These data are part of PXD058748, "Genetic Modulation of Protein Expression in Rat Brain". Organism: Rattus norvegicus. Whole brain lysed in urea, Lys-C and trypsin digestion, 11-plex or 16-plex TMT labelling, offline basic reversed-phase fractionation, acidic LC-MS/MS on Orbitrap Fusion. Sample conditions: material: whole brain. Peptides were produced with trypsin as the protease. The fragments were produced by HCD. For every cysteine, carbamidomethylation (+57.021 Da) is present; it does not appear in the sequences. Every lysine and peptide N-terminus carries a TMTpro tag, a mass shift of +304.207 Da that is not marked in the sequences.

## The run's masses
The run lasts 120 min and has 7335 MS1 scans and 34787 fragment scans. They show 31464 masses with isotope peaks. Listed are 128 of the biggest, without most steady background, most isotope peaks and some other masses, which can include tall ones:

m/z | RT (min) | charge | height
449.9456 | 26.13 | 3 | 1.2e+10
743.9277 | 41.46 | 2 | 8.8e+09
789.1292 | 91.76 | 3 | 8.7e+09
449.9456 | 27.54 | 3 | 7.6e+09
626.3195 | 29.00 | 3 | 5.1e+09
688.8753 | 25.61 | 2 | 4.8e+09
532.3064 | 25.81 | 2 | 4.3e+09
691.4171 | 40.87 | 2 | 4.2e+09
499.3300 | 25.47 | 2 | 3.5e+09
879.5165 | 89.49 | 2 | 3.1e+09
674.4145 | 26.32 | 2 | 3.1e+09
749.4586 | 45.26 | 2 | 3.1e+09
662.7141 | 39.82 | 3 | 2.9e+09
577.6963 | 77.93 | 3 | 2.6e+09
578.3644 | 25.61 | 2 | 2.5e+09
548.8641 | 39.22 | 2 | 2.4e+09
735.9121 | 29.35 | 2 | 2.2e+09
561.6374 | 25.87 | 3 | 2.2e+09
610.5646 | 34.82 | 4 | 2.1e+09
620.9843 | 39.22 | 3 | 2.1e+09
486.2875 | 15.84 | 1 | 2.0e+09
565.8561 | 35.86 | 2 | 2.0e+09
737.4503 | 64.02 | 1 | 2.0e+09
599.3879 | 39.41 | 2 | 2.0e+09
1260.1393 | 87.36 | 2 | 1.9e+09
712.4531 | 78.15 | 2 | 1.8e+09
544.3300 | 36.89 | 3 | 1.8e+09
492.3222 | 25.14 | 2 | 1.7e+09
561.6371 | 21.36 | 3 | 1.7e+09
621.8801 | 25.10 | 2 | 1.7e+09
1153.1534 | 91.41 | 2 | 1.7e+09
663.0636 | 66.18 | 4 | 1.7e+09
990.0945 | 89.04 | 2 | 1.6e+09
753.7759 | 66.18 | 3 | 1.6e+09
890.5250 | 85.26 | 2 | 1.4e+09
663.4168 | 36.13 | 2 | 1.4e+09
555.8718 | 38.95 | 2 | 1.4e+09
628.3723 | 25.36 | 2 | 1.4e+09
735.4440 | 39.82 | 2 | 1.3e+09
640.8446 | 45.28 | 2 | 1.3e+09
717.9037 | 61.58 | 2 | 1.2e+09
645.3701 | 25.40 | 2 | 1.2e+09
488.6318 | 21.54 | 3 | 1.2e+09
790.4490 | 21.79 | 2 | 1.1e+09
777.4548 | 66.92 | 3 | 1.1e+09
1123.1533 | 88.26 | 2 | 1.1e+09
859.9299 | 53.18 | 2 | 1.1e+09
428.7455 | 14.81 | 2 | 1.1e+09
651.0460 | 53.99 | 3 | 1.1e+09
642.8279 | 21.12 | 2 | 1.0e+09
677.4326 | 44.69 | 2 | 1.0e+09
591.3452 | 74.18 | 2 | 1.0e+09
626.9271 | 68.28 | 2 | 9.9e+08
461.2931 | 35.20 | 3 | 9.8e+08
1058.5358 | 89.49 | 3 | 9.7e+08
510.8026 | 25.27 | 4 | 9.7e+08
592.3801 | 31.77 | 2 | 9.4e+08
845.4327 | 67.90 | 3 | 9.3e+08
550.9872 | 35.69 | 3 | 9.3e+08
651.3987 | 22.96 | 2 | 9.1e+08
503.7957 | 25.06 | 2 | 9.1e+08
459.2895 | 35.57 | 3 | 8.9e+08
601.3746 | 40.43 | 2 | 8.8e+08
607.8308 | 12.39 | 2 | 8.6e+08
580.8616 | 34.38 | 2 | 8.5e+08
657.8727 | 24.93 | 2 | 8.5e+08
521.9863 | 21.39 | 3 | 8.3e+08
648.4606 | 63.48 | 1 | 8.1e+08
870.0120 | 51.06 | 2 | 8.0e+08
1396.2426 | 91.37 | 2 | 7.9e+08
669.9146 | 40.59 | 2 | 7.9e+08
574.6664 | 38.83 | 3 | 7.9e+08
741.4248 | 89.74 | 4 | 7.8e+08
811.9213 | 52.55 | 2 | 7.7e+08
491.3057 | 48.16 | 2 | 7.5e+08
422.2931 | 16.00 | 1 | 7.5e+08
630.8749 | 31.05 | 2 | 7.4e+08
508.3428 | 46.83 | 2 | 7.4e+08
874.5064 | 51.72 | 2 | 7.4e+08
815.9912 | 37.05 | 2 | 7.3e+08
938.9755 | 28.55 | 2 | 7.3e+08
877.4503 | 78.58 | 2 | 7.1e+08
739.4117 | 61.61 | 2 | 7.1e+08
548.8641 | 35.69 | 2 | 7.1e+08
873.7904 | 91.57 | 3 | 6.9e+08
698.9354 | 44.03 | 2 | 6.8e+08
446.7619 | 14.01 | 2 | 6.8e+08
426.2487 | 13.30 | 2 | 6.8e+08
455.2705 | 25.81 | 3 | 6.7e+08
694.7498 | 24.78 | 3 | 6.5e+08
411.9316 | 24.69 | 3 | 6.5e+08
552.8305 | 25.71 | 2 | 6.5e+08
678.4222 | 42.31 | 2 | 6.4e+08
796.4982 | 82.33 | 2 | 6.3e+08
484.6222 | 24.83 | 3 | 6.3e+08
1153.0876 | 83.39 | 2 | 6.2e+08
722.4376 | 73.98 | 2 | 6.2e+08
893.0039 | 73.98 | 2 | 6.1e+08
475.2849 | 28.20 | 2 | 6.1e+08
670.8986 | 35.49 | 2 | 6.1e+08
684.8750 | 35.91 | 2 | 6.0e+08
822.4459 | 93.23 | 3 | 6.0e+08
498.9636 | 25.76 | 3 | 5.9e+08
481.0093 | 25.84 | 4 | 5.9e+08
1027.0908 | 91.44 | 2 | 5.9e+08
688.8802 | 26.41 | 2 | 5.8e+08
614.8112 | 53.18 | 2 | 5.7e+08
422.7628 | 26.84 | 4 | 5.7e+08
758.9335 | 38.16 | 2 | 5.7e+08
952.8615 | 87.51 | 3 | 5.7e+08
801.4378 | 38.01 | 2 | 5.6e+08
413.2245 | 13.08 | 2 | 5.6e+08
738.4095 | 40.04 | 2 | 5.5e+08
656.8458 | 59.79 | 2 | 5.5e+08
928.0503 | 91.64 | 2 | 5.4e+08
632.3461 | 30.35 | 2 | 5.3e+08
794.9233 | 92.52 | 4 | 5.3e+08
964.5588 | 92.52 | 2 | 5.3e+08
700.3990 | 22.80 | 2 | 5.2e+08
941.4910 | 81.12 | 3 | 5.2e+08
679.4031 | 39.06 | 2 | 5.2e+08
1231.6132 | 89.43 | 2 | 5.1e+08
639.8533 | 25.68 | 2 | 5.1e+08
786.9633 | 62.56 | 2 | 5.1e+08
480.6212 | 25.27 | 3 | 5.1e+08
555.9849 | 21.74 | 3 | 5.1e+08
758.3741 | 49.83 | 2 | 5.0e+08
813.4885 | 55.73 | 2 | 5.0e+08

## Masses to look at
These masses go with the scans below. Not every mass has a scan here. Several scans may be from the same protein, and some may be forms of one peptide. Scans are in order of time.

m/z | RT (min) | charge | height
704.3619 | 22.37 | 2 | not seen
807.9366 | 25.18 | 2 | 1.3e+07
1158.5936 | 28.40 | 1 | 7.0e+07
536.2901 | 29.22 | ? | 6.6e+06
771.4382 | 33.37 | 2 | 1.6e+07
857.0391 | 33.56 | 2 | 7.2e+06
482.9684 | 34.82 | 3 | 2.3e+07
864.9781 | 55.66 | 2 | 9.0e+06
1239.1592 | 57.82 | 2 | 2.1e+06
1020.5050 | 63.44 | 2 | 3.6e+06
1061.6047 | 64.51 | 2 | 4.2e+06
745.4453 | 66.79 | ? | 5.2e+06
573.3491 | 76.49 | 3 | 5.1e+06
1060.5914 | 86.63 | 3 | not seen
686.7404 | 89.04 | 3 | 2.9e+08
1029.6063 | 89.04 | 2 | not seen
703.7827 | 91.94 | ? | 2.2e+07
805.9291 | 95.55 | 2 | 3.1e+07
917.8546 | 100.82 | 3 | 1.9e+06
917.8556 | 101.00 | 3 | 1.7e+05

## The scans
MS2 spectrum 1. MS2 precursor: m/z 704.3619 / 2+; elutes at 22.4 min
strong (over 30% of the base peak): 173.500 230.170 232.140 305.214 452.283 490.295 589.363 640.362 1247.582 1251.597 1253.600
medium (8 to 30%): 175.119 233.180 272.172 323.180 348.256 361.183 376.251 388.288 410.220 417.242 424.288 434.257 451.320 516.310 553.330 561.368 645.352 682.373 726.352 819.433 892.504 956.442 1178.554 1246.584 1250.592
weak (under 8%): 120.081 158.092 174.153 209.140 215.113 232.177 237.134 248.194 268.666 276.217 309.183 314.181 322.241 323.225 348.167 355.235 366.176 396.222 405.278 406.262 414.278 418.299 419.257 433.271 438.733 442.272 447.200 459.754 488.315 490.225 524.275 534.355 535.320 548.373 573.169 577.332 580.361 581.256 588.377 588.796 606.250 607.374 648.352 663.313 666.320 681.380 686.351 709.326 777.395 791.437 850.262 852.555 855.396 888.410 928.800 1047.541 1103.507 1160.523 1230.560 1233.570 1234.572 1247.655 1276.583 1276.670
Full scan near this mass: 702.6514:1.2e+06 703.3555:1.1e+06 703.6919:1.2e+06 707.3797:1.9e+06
Annotation: y2 = 232.140, cleaved tag = 305.214, b1 = 452.283, y6 = 726.352, a1 = 424.288, y3 = 361.183, b4^2 = 410.220, y1 = 175.119, b3 = 682.373, b4 = 819.433, y8 = 956.442, b2 = 553.330, b6^2 = 524.275, b5^2 = 459.754, Imm-F = 120.081, y1-NH3 = 158.092, y6-NH3 = 709.326, b2-H2O = 535.320, b7^2 = 588.796, int EHV-H2O = 348.167, y4 = 490.225, y7 = 855.396, a4 = 791.437, y2-NH3 = 215.113, b6 = 1047.541, int EHV = 366.176
Proposed peptides: {"FTEHVEEGR": 0.99}
Protein: Flavin-containing monooxygenase 1 (Fmo1, P36365)

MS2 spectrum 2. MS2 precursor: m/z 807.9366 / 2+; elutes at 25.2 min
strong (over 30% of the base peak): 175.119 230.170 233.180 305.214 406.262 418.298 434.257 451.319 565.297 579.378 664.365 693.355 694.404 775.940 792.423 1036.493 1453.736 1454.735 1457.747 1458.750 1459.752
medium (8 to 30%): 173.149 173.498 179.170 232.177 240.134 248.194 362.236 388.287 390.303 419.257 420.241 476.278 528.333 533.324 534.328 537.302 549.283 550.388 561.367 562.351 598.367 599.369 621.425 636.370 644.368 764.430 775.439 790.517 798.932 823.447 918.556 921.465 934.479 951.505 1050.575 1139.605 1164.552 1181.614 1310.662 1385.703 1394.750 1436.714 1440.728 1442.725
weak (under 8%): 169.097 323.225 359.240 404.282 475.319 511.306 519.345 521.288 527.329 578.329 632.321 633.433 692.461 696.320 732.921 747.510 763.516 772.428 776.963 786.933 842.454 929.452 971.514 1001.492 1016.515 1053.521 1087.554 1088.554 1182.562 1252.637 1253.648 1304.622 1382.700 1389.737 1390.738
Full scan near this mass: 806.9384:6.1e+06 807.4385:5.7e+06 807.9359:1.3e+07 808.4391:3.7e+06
Annotation: b1 = 434.257, b2 = 565.297, cleaved tag = 305.214, y1 = 451.319, y2 = 579.378, b3 = 664.365, b6 = 1036.493, a1 = 406.262, b4 = 792.423, y3 = 694.404, b5 = 921.465, y2-NH3 = 562.351, y5 = 951.505, y4 = 823.447, a3 = 636.370, b7 = 1164.552, a2 = 537.302, y5-NH3 = 934.479, y7 = 1181.614, precursor-H2O^2 = 798.932, y2-H2O = 561.367, y6 = 1050.575, a4 = 764.430
Proposed peptides: {"EMVQEDQK": 0.99}
Protein: Golgi associated, gamma adaptin ear containing, ARF binding protein 1 (Gga1, A0A8I6GLY6)

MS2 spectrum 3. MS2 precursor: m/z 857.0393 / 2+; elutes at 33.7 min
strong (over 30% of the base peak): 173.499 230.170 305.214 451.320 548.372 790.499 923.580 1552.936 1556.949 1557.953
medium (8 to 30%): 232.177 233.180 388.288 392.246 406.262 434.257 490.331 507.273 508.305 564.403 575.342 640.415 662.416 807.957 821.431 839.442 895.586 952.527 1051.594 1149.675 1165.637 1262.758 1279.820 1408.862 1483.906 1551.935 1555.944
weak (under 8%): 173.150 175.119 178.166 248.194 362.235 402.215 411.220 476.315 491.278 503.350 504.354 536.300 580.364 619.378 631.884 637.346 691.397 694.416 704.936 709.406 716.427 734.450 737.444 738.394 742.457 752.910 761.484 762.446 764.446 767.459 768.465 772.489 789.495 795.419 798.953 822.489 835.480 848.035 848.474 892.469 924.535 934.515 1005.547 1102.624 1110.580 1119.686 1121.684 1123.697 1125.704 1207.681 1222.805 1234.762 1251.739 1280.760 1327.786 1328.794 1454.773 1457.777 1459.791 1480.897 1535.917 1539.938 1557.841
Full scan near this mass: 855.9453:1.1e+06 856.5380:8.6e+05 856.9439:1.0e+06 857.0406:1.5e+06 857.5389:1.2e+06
Annotation: y4 = 790.499, y1 = 451.320, b3 = 923.580, cleaved tag = 305.214, a3 = 895.586, b1 = 434.257, y2 = 564.403, b5 = 1149.675, y6 = 1279.820, a1 = 406.262, b6 = 1262.758, y6^2 = 640.415, b5^2 = 575.342, a5 = 1121.684, b2 = 491.278, precursor-H2O^2 = 848.035, int GKPE = 716.427, b6^2 = 631.884, y4-H2O = 772.489, y5 = 1222.805, a6 = 1234.762
Proposed peptides: {"EGKPELK": 0.75}
Protein: Formin-binding protein 1 (Fnbp1, Q8R511), if the peptide is right

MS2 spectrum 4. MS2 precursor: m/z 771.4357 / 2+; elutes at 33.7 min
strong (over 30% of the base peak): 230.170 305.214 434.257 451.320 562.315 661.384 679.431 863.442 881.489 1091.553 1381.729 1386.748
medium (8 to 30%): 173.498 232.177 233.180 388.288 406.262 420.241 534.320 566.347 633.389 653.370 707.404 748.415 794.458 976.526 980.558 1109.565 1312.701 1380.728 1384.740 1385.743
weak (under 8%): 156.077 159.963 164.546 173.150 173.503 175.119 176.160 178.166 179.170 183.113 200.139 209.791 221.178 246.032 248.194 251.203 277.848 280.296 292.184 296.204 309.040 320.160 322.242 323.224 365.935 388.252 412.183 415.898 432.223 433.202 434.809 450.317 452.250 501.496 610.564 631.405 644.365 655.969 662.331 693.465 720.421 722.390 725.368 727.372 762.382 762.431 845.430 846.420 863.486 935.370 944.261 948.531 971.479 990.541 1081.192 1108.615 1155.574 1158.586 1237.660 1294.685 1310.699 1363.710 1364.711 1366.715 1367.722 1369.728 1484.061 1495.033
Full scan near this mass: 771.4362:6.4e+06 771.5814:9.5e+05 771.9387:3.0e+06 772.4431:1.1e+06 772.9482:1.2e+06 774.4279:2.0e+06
Annotation: y1 = 451.320, b2 = 562.315, b1 = 434.257, b5 = 863.442, y3 = 679.431, cleaved tag = 305.214, b7 = 1091.553, y5 = 881.489, b3 = 661.384, y2 = 566.347, a1 = 406.262, a3 = 633.389, b6 = 976.526, b4 = 748.415, a2 = 534.320, y6 = 980.558, y4 = 794.458, y7 = 1108.615, precursor-H2O^2 = 762.431, y5-H2O = 863.486, b5-H2O = 845.430, a6 = 948.531, b5-NH3 = 846.420, a4 = 720.421
Proposed peptides: {"EQVSDLDK": 0.99}
Protein: Melanoma inhibitory activity protein 2 (Mia2, A0A8I5ZSK4)

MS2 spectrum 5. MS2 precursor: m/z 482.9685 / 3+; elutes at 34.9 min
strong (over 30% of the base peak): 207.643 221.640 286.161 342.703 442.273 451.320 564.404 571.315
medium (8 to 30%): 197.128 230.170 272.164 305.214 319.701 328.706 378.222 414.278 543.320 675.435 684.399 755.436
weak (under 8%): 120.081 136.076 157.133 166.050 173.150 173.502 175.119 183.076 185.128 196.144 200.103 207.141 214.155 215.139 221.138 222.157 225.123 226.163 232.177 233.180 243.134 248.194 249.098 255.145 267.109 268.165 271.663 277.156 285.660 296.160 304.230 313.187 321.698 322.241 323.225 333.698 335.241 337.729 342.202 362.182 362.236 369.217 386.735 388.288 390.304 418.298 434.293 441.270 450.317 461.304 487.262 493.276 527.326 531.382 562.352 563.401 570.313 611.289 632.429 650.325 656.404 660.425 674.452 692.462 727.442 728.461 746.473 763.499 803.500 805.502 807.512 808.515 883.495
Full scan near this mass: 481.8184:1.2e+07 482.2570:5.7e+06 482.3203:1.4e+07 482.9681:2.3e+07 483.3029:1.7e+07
Annotation: b2^2 = 286.161, b1 = 442.273, y1 = 451.320, b1^2 = 221.640, b2 = 571.315, b3^2 = 342.703, y2 = 564.404, cleaved tag = 305.214, a1 = 414.278, b3 = 684.399, b4 = 755.436, b4^2 = 378.222, y3-NH3 = 675.435, a2 = 543.320, y4 = 763.499, int AQ = 200.103, y3 = 692.462, int EL-CO = 215.139, a3 = 656.404, b3-H2O^2 = 333.698, int EL = 243.134, int LA-CO = 157.133, int LA = 185.128, a4 = 727.442, b4-H2O^2 = 369.217, y3-H2O = 674.452, y4-NH3 = 746.473, y1^2 = 226.163, int EL-H2O = 225.123, int LAQ = 313.187, b2-H2O^2 = 277.156, b5 = 883.495, y1-NH3 = 434.293
Proposed peptides: {"HELAQLK": 0.99}
Protein: Huntingtin-interacting protein 1-related protein (Hip1r, Q99PW9)

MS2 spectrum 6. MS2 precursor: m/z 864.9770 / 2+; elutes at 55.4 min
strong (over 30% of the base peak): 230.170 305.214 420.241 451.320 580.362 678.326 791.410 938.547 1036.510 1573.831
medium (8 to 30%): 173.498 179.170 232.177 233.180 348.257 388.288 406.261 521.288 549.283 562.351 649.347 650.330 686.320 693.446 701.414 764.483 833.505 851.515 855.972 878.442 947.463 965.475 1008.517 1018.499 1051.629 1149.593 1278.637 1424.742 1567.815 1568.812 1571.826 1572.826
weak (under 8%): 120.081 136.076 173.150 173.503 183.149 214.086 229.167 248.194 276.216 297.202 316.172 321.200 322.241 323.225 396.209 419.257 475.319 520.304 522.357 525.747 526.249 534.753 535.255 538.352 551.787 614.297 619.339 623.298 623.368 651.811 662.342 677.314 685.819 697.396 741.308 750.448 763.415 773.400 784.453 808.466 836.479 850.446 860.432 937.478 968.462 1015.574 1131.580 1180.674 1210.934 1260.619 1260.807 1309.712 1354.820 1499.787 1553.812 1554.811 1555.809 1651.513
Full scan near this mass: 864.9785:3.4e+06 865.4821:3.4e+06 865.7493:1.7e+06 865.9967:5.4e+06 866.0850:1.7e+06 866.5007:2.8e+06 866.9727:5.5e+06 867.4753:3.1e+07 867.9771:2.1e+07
Annotation: y1 = 451.320, b3 = 678.326, cleaved tag = 305.214, b1 = 420.241, y2 = 580.362, b4 = 791.410, b7 = 1036.510, y6 = 938.547, y3 = 693.446, b8 = 1149.593, b5 = 878.442, b7-H2O = 1018.499, b2 = 549.283, b9 = 1278.637, y5 = 851.515, b6 = 965.475, y4 = 764.483, b6-H2O = 947.463, y7 = 1051.629, a3 = 650.330, precursor-H2O^2 = 855.972, a7 = 1008.517, a2 = 521.288, y5-H2O = 833.505, y2-H2O = 562.351, a4 = 763.415, y9 = 1309.712, b5-H2O = 860.432, a5 = 850.446, b8-H2O = 1131.580, b9-H2O = 1260.619, a6 = 937.478, b4-H2O = 773.400, y8 = 1180.674
Proposed peptides: {"DEELSSALEK": 0.99}
Protein: Tumor susceptibility gene 101 protein (Tsg101, Q6IRE4)

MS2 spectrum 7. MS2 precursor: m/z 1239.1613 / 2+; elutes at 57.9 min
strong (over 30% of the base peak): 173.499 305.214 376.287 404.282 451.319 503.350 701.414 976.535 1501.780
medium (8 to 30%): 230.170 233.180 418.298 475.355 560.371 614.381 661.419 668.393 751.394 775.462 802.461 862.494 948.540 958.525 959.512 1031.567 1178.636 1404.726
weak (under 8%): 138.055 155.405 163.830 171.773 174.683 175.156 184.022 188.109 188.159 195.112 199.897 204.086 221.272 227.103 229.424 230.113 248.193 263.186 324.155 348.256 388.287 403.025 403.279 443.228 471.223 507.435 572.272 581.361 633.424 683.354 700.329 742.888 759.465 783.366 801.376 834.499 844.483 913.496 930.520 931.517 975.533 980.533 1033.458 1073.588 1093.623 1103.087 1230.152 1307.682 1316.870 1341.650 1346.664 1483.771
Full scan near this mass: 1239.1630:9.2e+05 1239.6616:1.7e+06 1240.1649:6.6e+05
Annotation: b1 = 404.282, b7 = 976.535, b2 = 503.350, y1 = 451.319, y10 = 1501.780, a1 = 376.287, cleaved tag = 305.214, y3 = 701.414, y4 = 802.461, y2 = 614.381, y10^2 = 751.394, b4 = 661.419, b5 = 775.462, b3 = 560.371, b6 = 862.494, a7 = 948.540, y6 = 1031.567, b7-H2O = 958.525, y7 = 1178.636, a2 = 475.355, b7-NH3 = 959.512, y9 = 1404.726, a6 = 834.499, y5 isotope = 931.517, y5 = 930.520, int PPEF = 471.223, int PPE = 324.155, int PPEFTQ = 700.329, b8 = 1073.588, y5-NH3 = 913.496, a4 = 633.424, y10-H2O = 1483.771, int PPEFT = 572.272, b6-H2O = 844.483, precursor-H2O^2 = 1230.152, y10-NH3^2 = 742.888, int TQ = 230.113, y8 = 1307.682, int PP = 195.112, int PE = 227.103
Proposed peptides: {"VVGTNSNPPEFTQTSYK": 0.99}
Protein: FAT atypical cadherin 1 (Fat1, A0A8I6AQL3)

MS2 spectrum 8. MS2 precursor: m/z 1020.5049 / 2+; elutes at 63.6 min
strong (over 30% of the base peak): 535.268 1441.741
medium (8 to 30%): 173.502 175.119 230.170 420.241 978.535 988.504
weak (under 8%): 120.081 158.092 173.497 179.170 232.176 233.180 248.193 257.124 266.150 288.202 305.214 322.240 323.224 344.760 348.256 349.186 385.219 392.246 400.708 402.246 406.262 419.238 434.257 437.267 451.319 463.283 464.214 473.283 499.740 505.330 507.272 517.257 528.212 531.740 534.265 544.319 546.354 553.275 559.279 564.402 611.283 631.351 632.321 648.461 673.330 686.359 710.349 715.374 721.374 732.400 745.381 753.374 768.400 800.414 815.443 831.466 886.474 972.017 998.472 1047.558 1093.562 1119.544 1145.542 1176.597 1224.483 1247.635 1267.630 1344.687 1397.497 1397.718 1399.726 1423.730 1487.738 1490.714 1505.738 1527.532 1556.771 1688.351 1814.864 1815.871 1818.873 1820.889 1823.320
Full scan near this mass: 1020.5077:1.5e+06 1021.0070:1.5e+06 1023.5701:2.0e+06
Annotation: b2 = 535.268, y14-CH4SO = 1441.741, b1 = 420.241, y9 = 978.535, precursor-CH4SO^2 = 988.504, y1 = 175.119, cleaved tag = 305.214, y14 = 1505.738, y6 = 631.351, y13-CH4SO = 1344.687, y10 = 1093.562, y7 = 732.400, b2-H2O = 517.257, a1 = 392.246, y14-CH4SO^2 = 721.374, y8 = 831.466, b3 = 632.321, y14^2 = 753.374, y5 = 544.319, b7-CH4SO = 998.472, y3-NH3 = 385.219, b5 = 800.414, a2 = 507.272, y2 = 288.202, b8-CH4SO = 1145.542, y11-CH4SO = 1176.597, y12-CH4SO = 1247.635, Imm-F = 120.081, int PPA = 266.150, y14-H2O = 1487.738, y4 = 473.283, y1-NH3 = 158.092, int AAN = 257.124, int PPAM(ox)D = 528.212, y15-CH4SO = 1556.771, y3 = 402.246, y7-NH3 = 715.374
Proposed peptides: {"DDPPAM(ox)DFVTSAANLR": 0.99}
Protein: SUMO-activating enzyme subunit 2 (Uba2, B1WC32)

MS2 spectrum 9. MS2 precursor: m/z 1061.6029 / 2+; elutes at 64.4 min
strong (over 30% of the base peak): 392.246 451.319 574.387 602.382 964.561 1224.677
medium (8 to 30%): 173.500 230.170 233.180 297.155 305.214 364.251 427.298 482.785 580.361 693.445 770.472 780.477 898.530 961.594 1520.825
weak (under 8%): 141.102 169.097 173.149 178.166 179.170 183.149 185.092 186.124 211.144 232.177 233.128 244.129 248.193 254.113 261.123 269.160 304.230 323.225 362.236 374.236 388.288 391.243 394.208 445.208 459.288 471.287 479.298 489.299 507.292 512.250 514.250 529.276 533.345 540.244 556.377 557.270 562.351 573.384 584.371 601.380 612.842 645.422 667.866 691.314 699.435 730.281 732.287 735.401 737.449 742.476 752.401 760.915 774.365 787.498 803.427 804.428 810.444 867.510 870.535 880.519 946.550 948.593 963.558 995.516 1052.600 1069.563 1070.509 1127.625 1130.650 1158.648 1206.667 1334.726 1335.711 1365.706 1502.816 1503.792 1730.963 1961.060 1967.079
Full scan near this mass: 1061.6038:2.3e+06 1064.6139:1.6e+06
Annotation: b3 = 602.382, b1 = 392.246, y6 = 964.561, a3 = 574.387, y8 = 1224.677, y1 = 451.319, int PAQ = 297.155, b6 = 898.530, cleaved tag = 305.214, y2 = 580.361, y11 = 1520.825, b5 = 770.472, y4 = 780.477, y3 = 693.445, a1 = 364.251, y7 = 1127.625, a5 = 742.476, y9-NH3 = 1335.711, int PAQPY = 557.270, a6 = 870.535, int PAQP = 394.208, b2 = 489.299, b8 = 1158.648, int PA = 169.097, int PI-CO = 183.149, y8-H2O = 1206.667, int PY-CO = 233.128, b2-H2O = 471.287, int PY = 261.123, y5 = 867.510, int PSSLE = 514.250, int PI = 211.144, y2-H2O = 562.351, y6-H2O = 946.550, y9-H2O^2 = 667.866, y9-H2O = 1334.726, int PIPAQ = 507.292, b4 = 699.435, y8^2 = 612.842, y11^2 = 760.915, int PYPS = 445.208, y13 = 1730.963, precursor-H2O^2 = 1052.600, y11-NH3 = 1503.792, y11-H2O = 1502.816, y11-NH3^2 = 752.401, int PS = 185.092, int PA-CO = 141.102, a8 = 1130.650, b3-H2O = 584.371, b6-H2O = 880.519
Proposed peptides: {"SPIPAQPYPSSLEK": 0.99}
Protein: RBR-type E3 ubiquitin transferase (Rnf31, E9PU29)

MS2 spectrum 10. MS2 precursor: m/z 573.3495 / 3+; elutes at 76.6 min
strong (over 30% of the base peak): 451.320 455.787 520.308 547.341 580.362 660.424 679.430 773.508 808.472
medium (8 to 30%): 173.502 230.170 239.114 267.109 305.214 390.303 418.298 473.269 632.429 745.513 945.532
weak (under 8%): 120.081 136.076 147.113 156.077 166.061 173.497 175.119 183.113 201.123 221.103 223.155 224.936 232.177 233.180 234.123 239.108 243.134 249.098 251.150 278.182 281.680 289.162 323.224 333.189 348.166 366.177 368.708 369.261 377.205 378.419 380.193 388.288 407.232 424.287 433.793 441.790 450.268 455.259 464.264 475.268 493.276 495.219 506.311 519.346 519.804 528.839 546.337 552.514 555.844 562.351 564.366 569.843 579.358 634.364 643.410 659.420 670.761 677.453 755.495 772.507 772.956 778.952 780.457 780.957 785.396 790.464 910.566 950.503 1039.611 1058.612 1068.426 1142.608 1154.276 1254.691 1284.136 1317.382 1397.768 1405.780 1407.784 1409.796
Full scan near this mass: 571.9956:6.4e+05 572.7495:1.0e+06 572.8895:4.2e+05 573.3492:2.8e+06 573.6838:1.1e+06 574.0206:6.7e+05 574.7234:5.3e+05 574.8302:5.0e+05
Annotation: b4 = 773.508, b3 = 660.424, b2 = 547.341, y3 = 679.430, y2 = 580.362, y1 = 451.320, b5^2 = 455.787, b6^2 = 520.308, y4 = 808.472, b1 = 418.298, int HE = 267.109, cleaved tag = 305.214, y5^2 = 473.269, a3 = 632.429, y5 = 945.532, a4 = 745.513, a1 = 390.303, int HE-CO = 239.114, y2-H2O = 562.351, int HE-H2O = 249.098, int LH = 251.150, int HEV-H2O = 348.166, a2 = 519.346, b6 = 1039.611, int HEVE = 495.219, y4-H2O = 790.464, b8^2 = 634.364, int LHE = 380.193, b7^2 = 569.843, y6 = 1058.612, int HEV = 366.177, y2-H2O^2 = 281.680, b5 = 910.566, int LH-CO = 223.155, y5-H2O^2 = 464.264, int ELLH = 493.276, b4-H2O = 755.495, int EL = 243.134
Proposed peptides: {"LELLHEVEK": 0.99}
Protein: Kinesin-like protein KIF1B (Kif1b, O88658)

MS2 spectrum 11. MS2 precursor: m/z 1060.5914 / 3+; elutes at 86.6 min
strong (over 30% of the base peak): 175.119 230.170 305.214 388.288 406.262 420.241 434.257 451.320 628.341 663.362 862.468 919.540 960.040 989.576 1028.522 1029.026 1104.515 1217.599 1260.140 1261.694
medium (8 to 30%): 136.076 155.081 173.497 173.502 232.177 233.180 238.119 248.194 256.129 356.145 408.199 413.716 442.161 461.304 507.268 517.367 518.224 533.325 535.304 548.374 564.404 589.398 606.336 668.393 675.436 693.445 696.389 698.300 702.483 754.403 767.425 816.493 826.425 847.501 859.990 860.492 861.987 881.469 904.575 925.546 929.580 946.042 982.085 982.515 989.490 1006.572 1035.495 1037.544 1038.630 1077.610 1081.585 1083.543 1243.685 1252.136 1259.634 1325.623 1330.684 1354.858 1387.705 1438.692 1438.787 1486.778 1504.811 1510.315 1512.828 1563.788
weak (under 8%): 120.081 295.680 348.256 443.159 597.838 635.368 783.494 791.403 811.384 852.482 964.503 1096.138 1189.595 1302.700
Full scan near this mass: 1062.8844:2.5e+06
Annotation: y1 = 451.320, cleaved tag = 305.214, y9 = 1261.694, b6 = 1104.515, y5 = 919.540, b11^2 = 960.040, b3 = 663.362, b1 = 434.257, b7 = 1217.599, a1 = 406.262, b4 = 826.425, y2 = 564.404, y6 = 1006.572, b8 = 1330.684, Imm-Y = 136.076, b9 = 1387.705, b2 = 535.304, y10^2 = 847.501, y12^2 = 925.546, int GVK = 589.398, y3 = 693.445, b10 = 1486.778, b5 = 989.490, y7 = 1077.610, y9-H2O = 1243.685, int PEE = 356.145, y13^2 = 982.085, int LGVK = 702.483, int YYD = 442.161, y14^2 = 1038.630, y3-H2O = 675.436, int PSA-H2O = 238.119, int PSA = 256.129, y15^2 = 1096.138, a3 = 635.368
Proposed peptides: {"ETQYYDILGVKPSASPEEIK": 0.99}
Protein: DnaJ (Hsp40) homolog, subfamily A, member 4 (Dnaja4, Q4QR73)

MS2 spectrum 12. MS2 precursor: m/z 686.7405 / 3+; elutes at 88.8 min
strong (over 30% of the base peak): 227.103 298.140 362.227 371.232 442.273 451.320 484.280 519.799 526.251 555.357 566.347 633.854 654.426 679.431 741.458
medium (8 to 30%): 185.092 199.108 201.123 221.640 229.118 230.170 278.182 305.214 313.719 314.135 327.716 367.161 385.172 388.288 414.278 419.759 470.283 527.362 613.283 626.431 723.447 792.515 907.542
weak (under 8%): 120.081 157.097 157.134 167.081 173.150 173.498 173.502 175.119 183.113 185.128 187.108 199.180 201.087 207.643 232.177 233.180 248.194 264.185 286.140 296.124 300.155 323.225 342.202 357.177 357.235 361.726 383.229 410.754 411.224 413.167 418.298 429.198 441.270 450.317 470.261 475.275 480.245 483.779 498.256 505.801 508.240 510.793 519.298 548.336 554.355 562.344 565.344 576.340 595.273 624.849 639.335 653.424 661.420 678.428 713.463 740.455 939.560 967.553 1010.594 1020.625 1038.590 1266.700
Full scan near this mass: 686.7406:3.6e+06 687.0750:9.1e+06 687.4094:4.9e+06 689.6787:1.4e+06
Annotation: y2 = 566.347, b3 = 654.426, b1 = 442.273, y1 = 451.320, b2 = 555.357, b4 = 741.458, b6^2 = 484.280, int PEA = 298.140, y3 = 679.431, b7^2 = 519.799, b4^2 = 371.232, int PE = 227.103, b4-H2O^2 = 362.227, int PEALD = 526.251, b9^2 = 633.854, b4-H2O = 723.447, int SPE = 314.135, b2^2 = 278.182, int SP = 185.092, cleaved tag = 305.214, y5 = 907.542, a1 = 414.278, int PE-CO = 199.108, int SPEA = 385.172, y4 = 792.515, b3^2 = 327.716, int LD-CO = 201.123, b5^2 = 419.759, a3 = 626.431, a2 = 527.362, b1^2 = 221.640, int LD = 229.118, int SP-CO = 157.097, b8^2 = 576.340, int ALD = 300.155, int PEAL = 411.224, int EA = 201.087, int SPE-H2O = 296.124, a4 = 713.463, b7 = 1038.590, b6 = 967.553, b5-H2O^2 = 410.754, b7-H2O^2 = 510.793, y6 = 1020.625, int AL-CO = 157.134, int LDL = 342.202, b6-H2O^2 = 475.275, b9 = 1266.700, int SP-H2O = 167.081, int AL = 185.128, y2-H2O = 548.336, b9-H2O^2 = 624.849, int EALD = 429.198, int VS = 187.108, int PEALDL = 639.335, a6 = 939.560, y3-H2O = 661.420, a7 = 1010.594
Proposed peptides: {"HLVSPEALDLLDK": 0.99}
Protein: Casein kinase II subunit alpha (Csnk2a2, F7FH41)

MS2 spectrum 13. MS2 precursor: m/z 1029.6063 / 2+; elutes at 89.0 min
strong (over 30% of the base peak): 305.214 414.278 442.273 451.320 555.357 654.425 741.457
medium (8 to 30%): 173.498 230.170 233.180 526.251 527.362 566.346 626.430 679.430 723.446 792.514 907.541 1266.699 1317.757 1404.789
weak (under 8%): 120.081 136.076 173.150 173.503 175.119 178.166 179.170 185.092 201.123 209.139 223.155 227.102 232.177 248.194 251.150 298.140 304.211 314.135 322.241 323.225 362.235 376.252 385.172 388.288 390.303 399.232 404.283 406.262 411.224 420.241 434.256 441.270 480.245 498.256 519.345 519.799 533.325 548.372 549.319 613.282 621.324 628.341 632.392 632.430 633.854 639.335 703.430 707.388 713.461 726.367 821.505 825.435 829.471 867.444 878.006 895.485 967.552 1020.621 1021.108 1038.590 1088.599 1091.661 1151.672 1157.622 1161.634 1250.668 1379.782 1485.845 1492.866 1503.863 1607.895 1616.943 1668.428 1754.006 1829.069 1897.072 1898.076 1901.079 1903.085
Same neutral mass as scan 12, at another charge and at about the same time. Recurring here: that scan's b9, b9^2, y1, y2, y3, y4, y5 and y6.
Annotation: b1 = 442.273, y1 = 451.320, b2 = 555.357, b3 = 654.425, a1 = 414.278, cleaved tag = 305.214, b4 = 741.457, y2 = 566.346, y4 = 792.514, b4-H2O = 723.446, y9 = 1317.757, y10 = 1404.789, y3 = 679.430, a2 = 527.362, b9 = 1266.699, a3 = 626.430, y5 = 907.541, int PEALD = 526.251, y7 = 1091.661, int PEA = 298.140, b6 = 967.552, b12 = 1607.895, y11 = 1503.863, b7 = 1038.590, y6 = 1020.621, b9^2 = 633.854, y12 = 1616.943, int PE = 227.102, b10 = 1379.782, b11 = 1492.866, int SPEA = 385.172, a4 = 713.461, b7^2 = 519.799, int SPE = 314.135, int PEAL = 411.224, int PEALDL = 639.335, y11-H2O = 1485.845, b8 = 1151.672, y2-NH3 = 549.319, int SP = 185.092
Proposed peptides: {"HLVSPEALDLLDK": 0.99}
Protein: Casein kinase II subunit alpha (Csnk2a2, F7FH41)

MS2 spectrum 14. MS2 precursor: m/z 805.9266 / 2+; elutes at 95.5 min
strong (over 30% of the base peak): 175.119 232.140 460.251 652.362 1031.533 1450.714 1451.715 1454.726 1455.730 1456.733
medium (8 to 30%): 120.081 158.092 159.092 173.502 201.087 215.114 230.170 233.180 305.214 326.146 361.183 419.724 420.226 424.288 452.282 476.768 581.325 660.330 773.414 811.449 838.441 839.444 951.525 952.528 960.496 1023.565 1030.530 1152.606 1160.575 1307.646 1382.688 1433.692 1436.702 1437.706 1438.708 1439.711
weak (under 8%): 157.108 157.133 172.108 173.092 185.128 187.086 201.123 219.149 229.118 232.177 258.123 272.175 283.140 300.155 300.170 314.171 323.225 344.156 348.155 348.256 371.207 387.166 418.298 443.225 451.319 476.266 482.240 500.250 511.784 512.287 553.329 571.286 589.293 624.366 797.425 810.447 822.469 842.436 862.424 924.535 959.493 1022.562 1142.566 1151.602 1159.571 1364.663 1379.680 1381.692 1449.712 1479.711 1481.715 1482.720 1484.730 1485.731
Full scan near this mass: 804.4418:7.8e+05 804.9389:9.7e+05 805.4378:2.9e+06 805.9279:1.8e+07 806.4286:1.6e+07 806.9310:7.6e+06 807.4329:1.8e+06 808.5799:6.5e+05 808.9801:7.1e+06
Annotation: y2 = 232.140, y1 = 175.119, b3 = 652.362, y4 = 460.251, b1 = 452.282, b4 isotope = 839.444, b4 = 838.441, b2 = 581.325, cleaved tag = 305.214, Imm-W = 159.092, y1-NH3 = 158.092, y9 = 1030.530, a1 = 424.288, y6 = 660.330, y2-NH3 = 215.114, y7 = 773.414, Imm-F = 120.081, b5 = 951.525, y3 = 361.183, y8 = 959.493, y5 = 589.293, y10 = 1159.571, int LAE = 314.171, a2 = 553.329, y3-NH3 = 344.156, a4 = 810.447, int EAW = 387.166, b6 = 1022.562, int AWL = 371.207, b7 = 1151.602, y5-H2O = 571.286, int AEV = 300.155, y4-NH3 = 443.225, int EAWL = 500.250, y1-H2O = 157.108, a3 = 624.366
Proposed peptides: {"FEAWLAEVEGR": 0.99}
Protein: Formin-binding protein 1 (Fnbp1, Q8R511)

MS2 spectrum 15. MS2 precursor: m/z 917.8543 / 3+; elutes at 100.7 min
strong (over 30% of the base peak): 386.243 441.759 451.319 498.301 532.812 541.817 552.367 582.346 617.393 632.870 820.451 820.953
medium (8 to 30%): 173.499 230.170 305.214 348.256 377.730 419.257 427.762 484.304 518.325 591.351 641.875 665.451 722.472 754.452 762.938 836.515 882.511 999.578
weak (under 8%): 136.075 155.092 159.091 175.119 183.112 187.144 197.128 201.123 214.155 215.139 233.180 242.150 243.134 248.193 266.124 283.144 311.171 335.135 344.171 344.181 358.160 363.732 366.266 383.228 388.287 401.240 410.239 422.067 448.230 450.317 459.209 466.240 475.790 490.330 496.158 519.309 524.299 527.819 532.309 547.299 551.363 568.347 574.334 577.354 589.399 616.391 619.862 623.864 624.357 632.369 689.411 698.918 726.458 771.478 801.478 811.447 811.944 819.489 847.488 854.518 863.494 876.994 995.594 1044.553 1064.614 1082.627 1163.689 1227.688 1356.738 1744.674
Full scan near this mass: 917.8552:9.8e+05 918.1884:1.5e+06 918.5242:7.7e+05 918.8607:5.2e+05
Annotation: b5^2 = 441.759, y2 = 552.367, b3 = 617.393, b7-H2O^2 = 532.812, b9-H2O^2 = 632.870, b6^2 = 498.301, b12^2 isotope = 820.953, b12^2 = 820.451, b8-H2O^2 = 582.346, y1 = 451.319, b7^2 = 541.817, b4 = 754.452, b4^2 = 377.730, y4 = 722.472, b2 = 518.325, y5 = 836.515, b9^2 = 641.875, b5 = 882.511, y6 = 999.578, b1 = 419.257, y3 = 665.451, b8^2 = 591.351, cleaved tag = 305.214, b11^2 = 762.938, b10-H2O^2 = 689.411, int HQ = 266.124, a4 = 726.458, b6 = 995.594, b12-NH3^2 = 811.944, a2 = 490.330, int LED = 358.160, b12-H2O^2 = 811.447, int TLED = 459.209, Imm-Y = 136.075, int QL = 242.150, a3 = 589.399, int TL = 215.139, y5-NH3 = 819.489, b13^2 = 876.994, int TL-CO = 187.144, b7-H2O = 1064.614, int TL-H2O = 197.128, b8-H2O = 1163.689, int TLE = 344.181, int HQLS = 466.240, int YNG = 335.135, b7 = 1082.627, int LS = 201.123, y9 = 1356.738, int QL-CO = 214.155, a5 = 854.518, int LE = 243.134, int LSVT = 401.240, int LS-H2O = 183.112, y8 = 1227.688
Proposed peptides: {"NVVHQLSVTLEDLYNGITK": 0.99}
Protein: DnaJ (Hsp40) homolog, subfamily A, member 4 (Dnaja4, Q4QR73)

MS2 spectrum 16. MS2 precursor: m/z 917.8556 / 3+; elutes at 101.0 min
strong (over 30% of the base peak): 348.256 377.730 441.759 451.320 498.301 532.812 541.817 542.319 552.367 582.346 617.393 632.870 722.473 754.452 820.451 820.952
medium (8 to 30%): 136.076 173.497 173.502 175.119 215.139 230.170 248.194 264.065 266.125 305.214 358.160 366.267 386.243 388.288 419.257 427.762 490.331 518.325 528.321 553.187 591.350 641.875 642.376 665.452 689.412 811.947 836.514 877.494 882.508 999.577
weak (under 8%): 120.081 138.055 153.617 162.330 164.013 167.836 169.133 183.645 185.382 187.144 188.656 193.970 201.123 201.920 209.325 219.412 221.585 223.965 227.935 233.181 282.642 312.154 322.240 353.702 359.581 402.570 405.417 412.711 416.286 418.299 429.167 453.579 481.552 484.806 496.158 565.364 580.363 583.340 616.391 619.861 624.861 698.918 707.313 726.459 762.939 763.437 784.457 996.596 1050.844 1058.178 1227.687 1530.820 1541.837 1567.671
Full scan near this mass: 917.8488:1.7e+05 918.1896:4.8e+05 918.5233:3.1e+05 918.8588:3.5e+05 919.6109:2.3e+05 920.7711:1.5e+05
The same precursor as scan 15 and at about the same time. Recurring here: that scan's b12^2, y1, y2, y3, y4, y5, y6 and y8.
Annotation: b5^2 = 441.759, y1 = 451.320, b3 = 617.393, y2 = 552.367, b7-H2O^2 = 532.812, b6^2 = 498.301, b9-H2O^2 = 632.870, b12^2 isotope = 820.952, b4^2 = 377.730, b12^2 = 820.451, y4 = 722.473, b8-H2O^2 = 582.346, b4 = 754.452, b7^2 isotope = 542.319, b7^2 = 541.817, b2 = 518.325, cleaved tag = 305.214, y5 = 836.514, y6 = 999.577, b9^2 isotope = 642.376, b1 = 419.257, b5 = 882.508, b9^2 = 641.875, y3 = 665.452, b10-H2O^2 = 689.412, b8^2 = 591.350, int LED = 358.160, int HQ = 266.125, a2 = 490.331, int TL = 215.139, Imm-Y = 136.076, a4 = 726.459, b11^2 isotope = 763.437, int LS = 201.123, b11^2 = 762.939, y8 = 1227.687, int TL-CO = 187.144
Proposed peptides: {"NVVHQLSVTLEDLYNGITK": 0.99}
Protein: DnaJ (Hsp40) homolog, subfamily A, member 4 (Dnaja4, Q4QR73)

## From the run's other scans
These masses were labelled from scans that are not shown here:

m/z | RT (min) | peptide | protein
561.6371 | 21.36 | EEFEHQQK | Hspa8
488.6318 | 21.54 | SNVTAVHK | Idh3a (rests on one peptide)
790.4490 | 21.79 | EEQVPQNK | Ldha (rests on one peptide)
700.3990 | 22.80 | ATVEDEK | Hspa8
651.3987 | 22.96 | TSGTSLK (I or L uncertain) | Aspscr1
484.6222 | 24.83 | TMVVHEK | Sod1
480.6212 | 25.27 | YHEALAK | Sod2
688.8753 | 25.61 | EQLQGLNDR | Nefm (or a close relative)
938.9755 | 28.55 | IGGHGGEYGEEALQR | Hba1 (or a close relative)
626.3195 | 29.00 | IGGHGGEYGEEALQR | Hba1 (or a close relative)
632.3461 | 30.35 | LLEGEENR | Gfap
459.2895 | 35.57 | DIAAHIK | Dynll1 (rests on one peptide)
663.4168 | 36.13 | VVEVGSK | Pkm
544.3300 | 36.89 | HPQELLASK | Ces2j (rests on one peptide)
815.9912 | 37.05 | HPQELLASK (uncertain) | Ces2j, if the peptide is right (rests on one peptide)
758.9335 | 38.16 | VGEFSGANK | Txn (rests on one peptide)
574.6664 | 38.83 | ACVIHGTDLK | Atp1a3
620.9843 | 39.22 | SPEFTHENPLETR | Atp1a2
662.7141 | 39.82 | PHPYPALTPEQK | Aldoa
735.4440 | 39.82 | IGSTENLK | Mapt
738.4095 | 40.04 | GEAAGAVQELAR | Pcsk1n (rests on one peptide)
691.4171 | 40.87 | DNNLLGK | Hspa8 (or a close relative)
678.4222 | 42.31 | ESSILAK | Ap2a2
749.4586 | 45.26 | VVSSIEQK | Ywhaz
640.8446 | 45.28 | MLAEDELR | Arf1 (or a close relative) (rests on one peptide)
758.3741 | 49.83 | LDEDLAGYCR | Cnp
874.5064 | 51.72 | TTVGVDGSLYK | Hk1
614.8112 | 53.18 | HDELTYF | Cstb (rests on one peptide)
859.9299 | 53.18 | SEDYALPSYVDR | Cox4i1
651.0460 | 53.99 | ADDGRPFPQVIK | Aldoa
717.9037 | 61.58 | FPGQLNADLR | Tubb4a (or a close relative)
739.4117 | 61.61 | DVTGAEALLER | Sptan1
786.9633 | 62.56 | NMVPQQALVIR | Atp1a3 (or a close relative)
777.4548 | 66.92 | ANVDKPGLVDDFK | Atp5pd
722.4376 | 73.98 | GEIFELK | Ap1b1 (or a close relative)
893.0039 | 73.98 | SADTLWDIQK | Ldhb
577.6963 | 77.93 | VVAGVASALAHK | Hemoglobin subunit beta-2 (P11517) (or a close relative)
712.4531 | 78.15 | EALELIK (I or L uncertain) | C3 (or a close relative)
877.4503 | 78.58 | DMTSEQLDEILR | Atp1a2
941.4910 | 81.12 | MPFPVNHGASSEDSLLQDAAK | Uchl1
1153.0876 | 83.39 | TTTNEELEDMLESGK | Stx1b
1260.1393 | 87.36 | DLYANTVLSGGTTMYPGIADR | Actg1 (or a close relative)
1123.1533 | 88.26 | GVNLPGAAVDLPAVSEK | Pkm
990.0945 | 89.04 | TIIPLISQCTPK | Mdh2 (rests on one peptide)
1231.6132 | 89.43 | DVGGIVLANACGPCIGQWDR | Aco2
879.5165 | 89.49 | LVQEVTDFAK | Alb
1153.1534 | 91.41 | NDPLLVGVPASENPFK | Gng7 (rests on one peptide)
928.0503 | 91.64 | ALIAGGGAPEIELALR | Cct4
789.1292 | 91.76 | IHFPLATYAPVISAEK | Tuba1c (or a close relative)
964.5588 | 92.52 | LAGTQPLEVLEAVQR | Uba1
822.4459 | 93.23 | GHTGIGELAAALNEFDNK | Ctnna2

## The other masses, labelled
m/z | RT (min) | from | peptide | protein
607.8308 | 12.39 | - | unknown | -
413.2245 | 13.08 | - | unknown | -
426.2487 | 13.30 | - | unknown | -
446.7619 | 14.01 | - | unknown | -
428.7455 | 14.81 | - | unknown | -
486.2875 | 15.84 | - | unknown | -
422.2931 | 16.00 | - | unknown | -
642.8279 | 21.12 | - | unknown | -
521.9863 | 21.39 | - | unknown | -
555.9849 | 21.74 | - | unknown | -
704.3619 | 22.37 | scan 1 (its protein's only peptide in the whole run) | FTEHVEEGR | Fmo1 (rests on one peptide)
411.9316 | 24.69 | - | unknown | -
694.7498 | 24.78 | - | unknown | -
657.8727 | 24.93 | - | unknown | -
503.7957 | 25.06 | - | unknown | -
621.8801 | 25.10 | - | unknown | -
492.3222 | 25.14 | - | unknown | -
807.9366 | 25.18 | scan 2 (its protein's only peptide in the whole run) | EMVQEDQK | Gga1 (rests on one peptide)
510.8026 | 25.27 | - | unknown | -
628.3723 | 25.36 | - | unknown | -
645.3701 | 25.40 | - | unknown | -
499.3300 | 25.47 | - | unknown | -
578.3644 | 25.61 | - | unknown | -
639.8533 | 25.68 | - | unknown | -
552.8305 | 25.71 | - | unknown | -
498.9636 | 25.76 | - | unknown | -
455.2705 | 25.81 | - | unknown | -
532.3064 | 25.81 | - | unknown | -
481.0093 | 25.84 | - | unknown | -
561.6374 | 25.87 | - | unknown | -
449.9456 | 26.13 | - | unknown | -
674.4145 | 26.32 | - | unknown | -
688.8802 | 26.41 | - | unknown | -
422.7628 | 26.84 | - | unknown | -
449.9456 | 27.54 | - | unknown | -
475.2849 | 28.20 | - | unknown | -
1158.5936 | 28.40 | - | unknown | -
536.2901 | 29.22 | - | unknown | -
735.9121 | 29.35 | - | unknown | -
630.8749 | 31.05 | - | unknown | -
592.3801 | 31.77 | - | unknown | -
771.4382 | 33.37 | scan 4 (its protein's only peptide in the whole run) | EQVSDLDK | Mia2 (rests on one peptide)
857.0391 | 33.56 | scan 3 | EGKPELK (uncertain) | Fnbp1, if the peptide is right
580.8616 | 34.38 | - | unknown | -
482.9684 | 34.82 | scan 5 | HELAQLK | Hip1r
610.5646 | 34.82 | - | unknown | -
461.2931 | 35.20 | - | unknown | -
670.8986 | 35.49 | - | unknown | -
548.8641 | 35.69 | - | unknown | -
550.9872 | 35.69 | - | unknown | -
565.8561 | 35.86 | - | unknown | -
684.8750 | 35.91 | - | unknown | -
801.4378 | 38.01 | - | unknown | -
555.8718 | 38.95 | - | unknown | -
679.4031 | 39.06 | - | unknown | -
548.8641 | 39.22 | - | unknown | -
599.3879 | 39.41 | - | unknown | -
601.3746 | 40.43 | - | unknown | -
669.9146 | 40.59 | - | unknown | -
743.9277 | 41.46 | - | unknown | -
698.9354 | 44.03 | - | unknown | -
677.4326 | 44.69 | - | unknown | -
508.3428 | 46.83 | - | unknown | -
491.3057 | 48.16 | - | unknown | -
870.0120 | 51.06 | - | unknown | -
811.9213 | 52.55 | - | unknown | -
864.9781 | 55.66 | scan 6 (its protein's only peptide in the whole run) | DEELSSALEK | Tsg101 (rests on one peptide)
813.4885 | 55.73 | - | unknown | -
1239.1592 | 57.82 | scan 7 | VVGTNSNPPEFTQTSYK | Fat1
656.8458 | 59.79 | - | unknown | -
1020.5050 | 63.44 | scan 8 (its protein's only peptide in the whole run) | DDPPAM(ox)DFVTSAANLR | Uba2 (rests on one peptide)
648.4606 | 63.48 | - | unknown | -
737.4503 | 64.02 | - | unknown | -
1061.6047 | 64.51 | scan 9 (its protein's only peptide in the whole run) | SPIPAQPYPSSLEK | Rnf31 (rests on one peptide)
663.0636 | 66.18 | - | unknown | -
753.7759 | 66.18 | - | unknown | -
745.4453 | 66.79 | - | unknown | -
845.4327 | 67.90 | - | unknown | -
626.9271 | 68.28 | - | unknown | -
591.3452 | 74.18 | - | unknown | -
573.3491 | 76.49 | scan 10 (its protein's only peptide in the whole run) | LELLHEVEK | Kif1b (rests on one peptide)
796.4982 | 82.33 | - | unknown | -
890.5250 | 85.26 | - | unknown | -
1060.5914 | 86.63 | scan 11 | ETQYYDILGVKPSASPEEIK | Dnaja4
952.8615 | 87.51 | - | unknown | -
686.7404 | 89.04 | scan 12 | HLVSPEALDLLDK | Csnk2a2
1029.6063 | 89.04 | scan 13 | HLVSPEALDLLDK | Csnk2a2
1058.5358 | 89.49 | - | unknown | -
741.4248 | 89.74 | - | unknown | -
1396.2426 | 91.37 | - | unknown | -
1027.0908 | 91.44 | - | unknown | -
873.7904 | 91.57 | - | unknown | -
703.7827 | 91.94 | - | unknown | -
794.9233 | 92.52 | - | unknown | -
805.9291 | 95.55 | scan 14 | FEAWLAEVEGR | Fnbp1
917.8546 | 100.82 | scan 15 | NVVHQLSVTLEDLYNGITK | Dnaja4
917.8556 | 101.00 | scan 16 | NVVHQLSVTLEDLYNGITK | Dnaja4

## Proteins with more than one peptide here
- Scans 11, 15 and 16: 2 peptides of DnaJ (Hsp40) homolog, subfamily A, member 4 (Dnaja4, Q4QR73). These scans cover residues 162-181 and 265-283 of its 555 residues.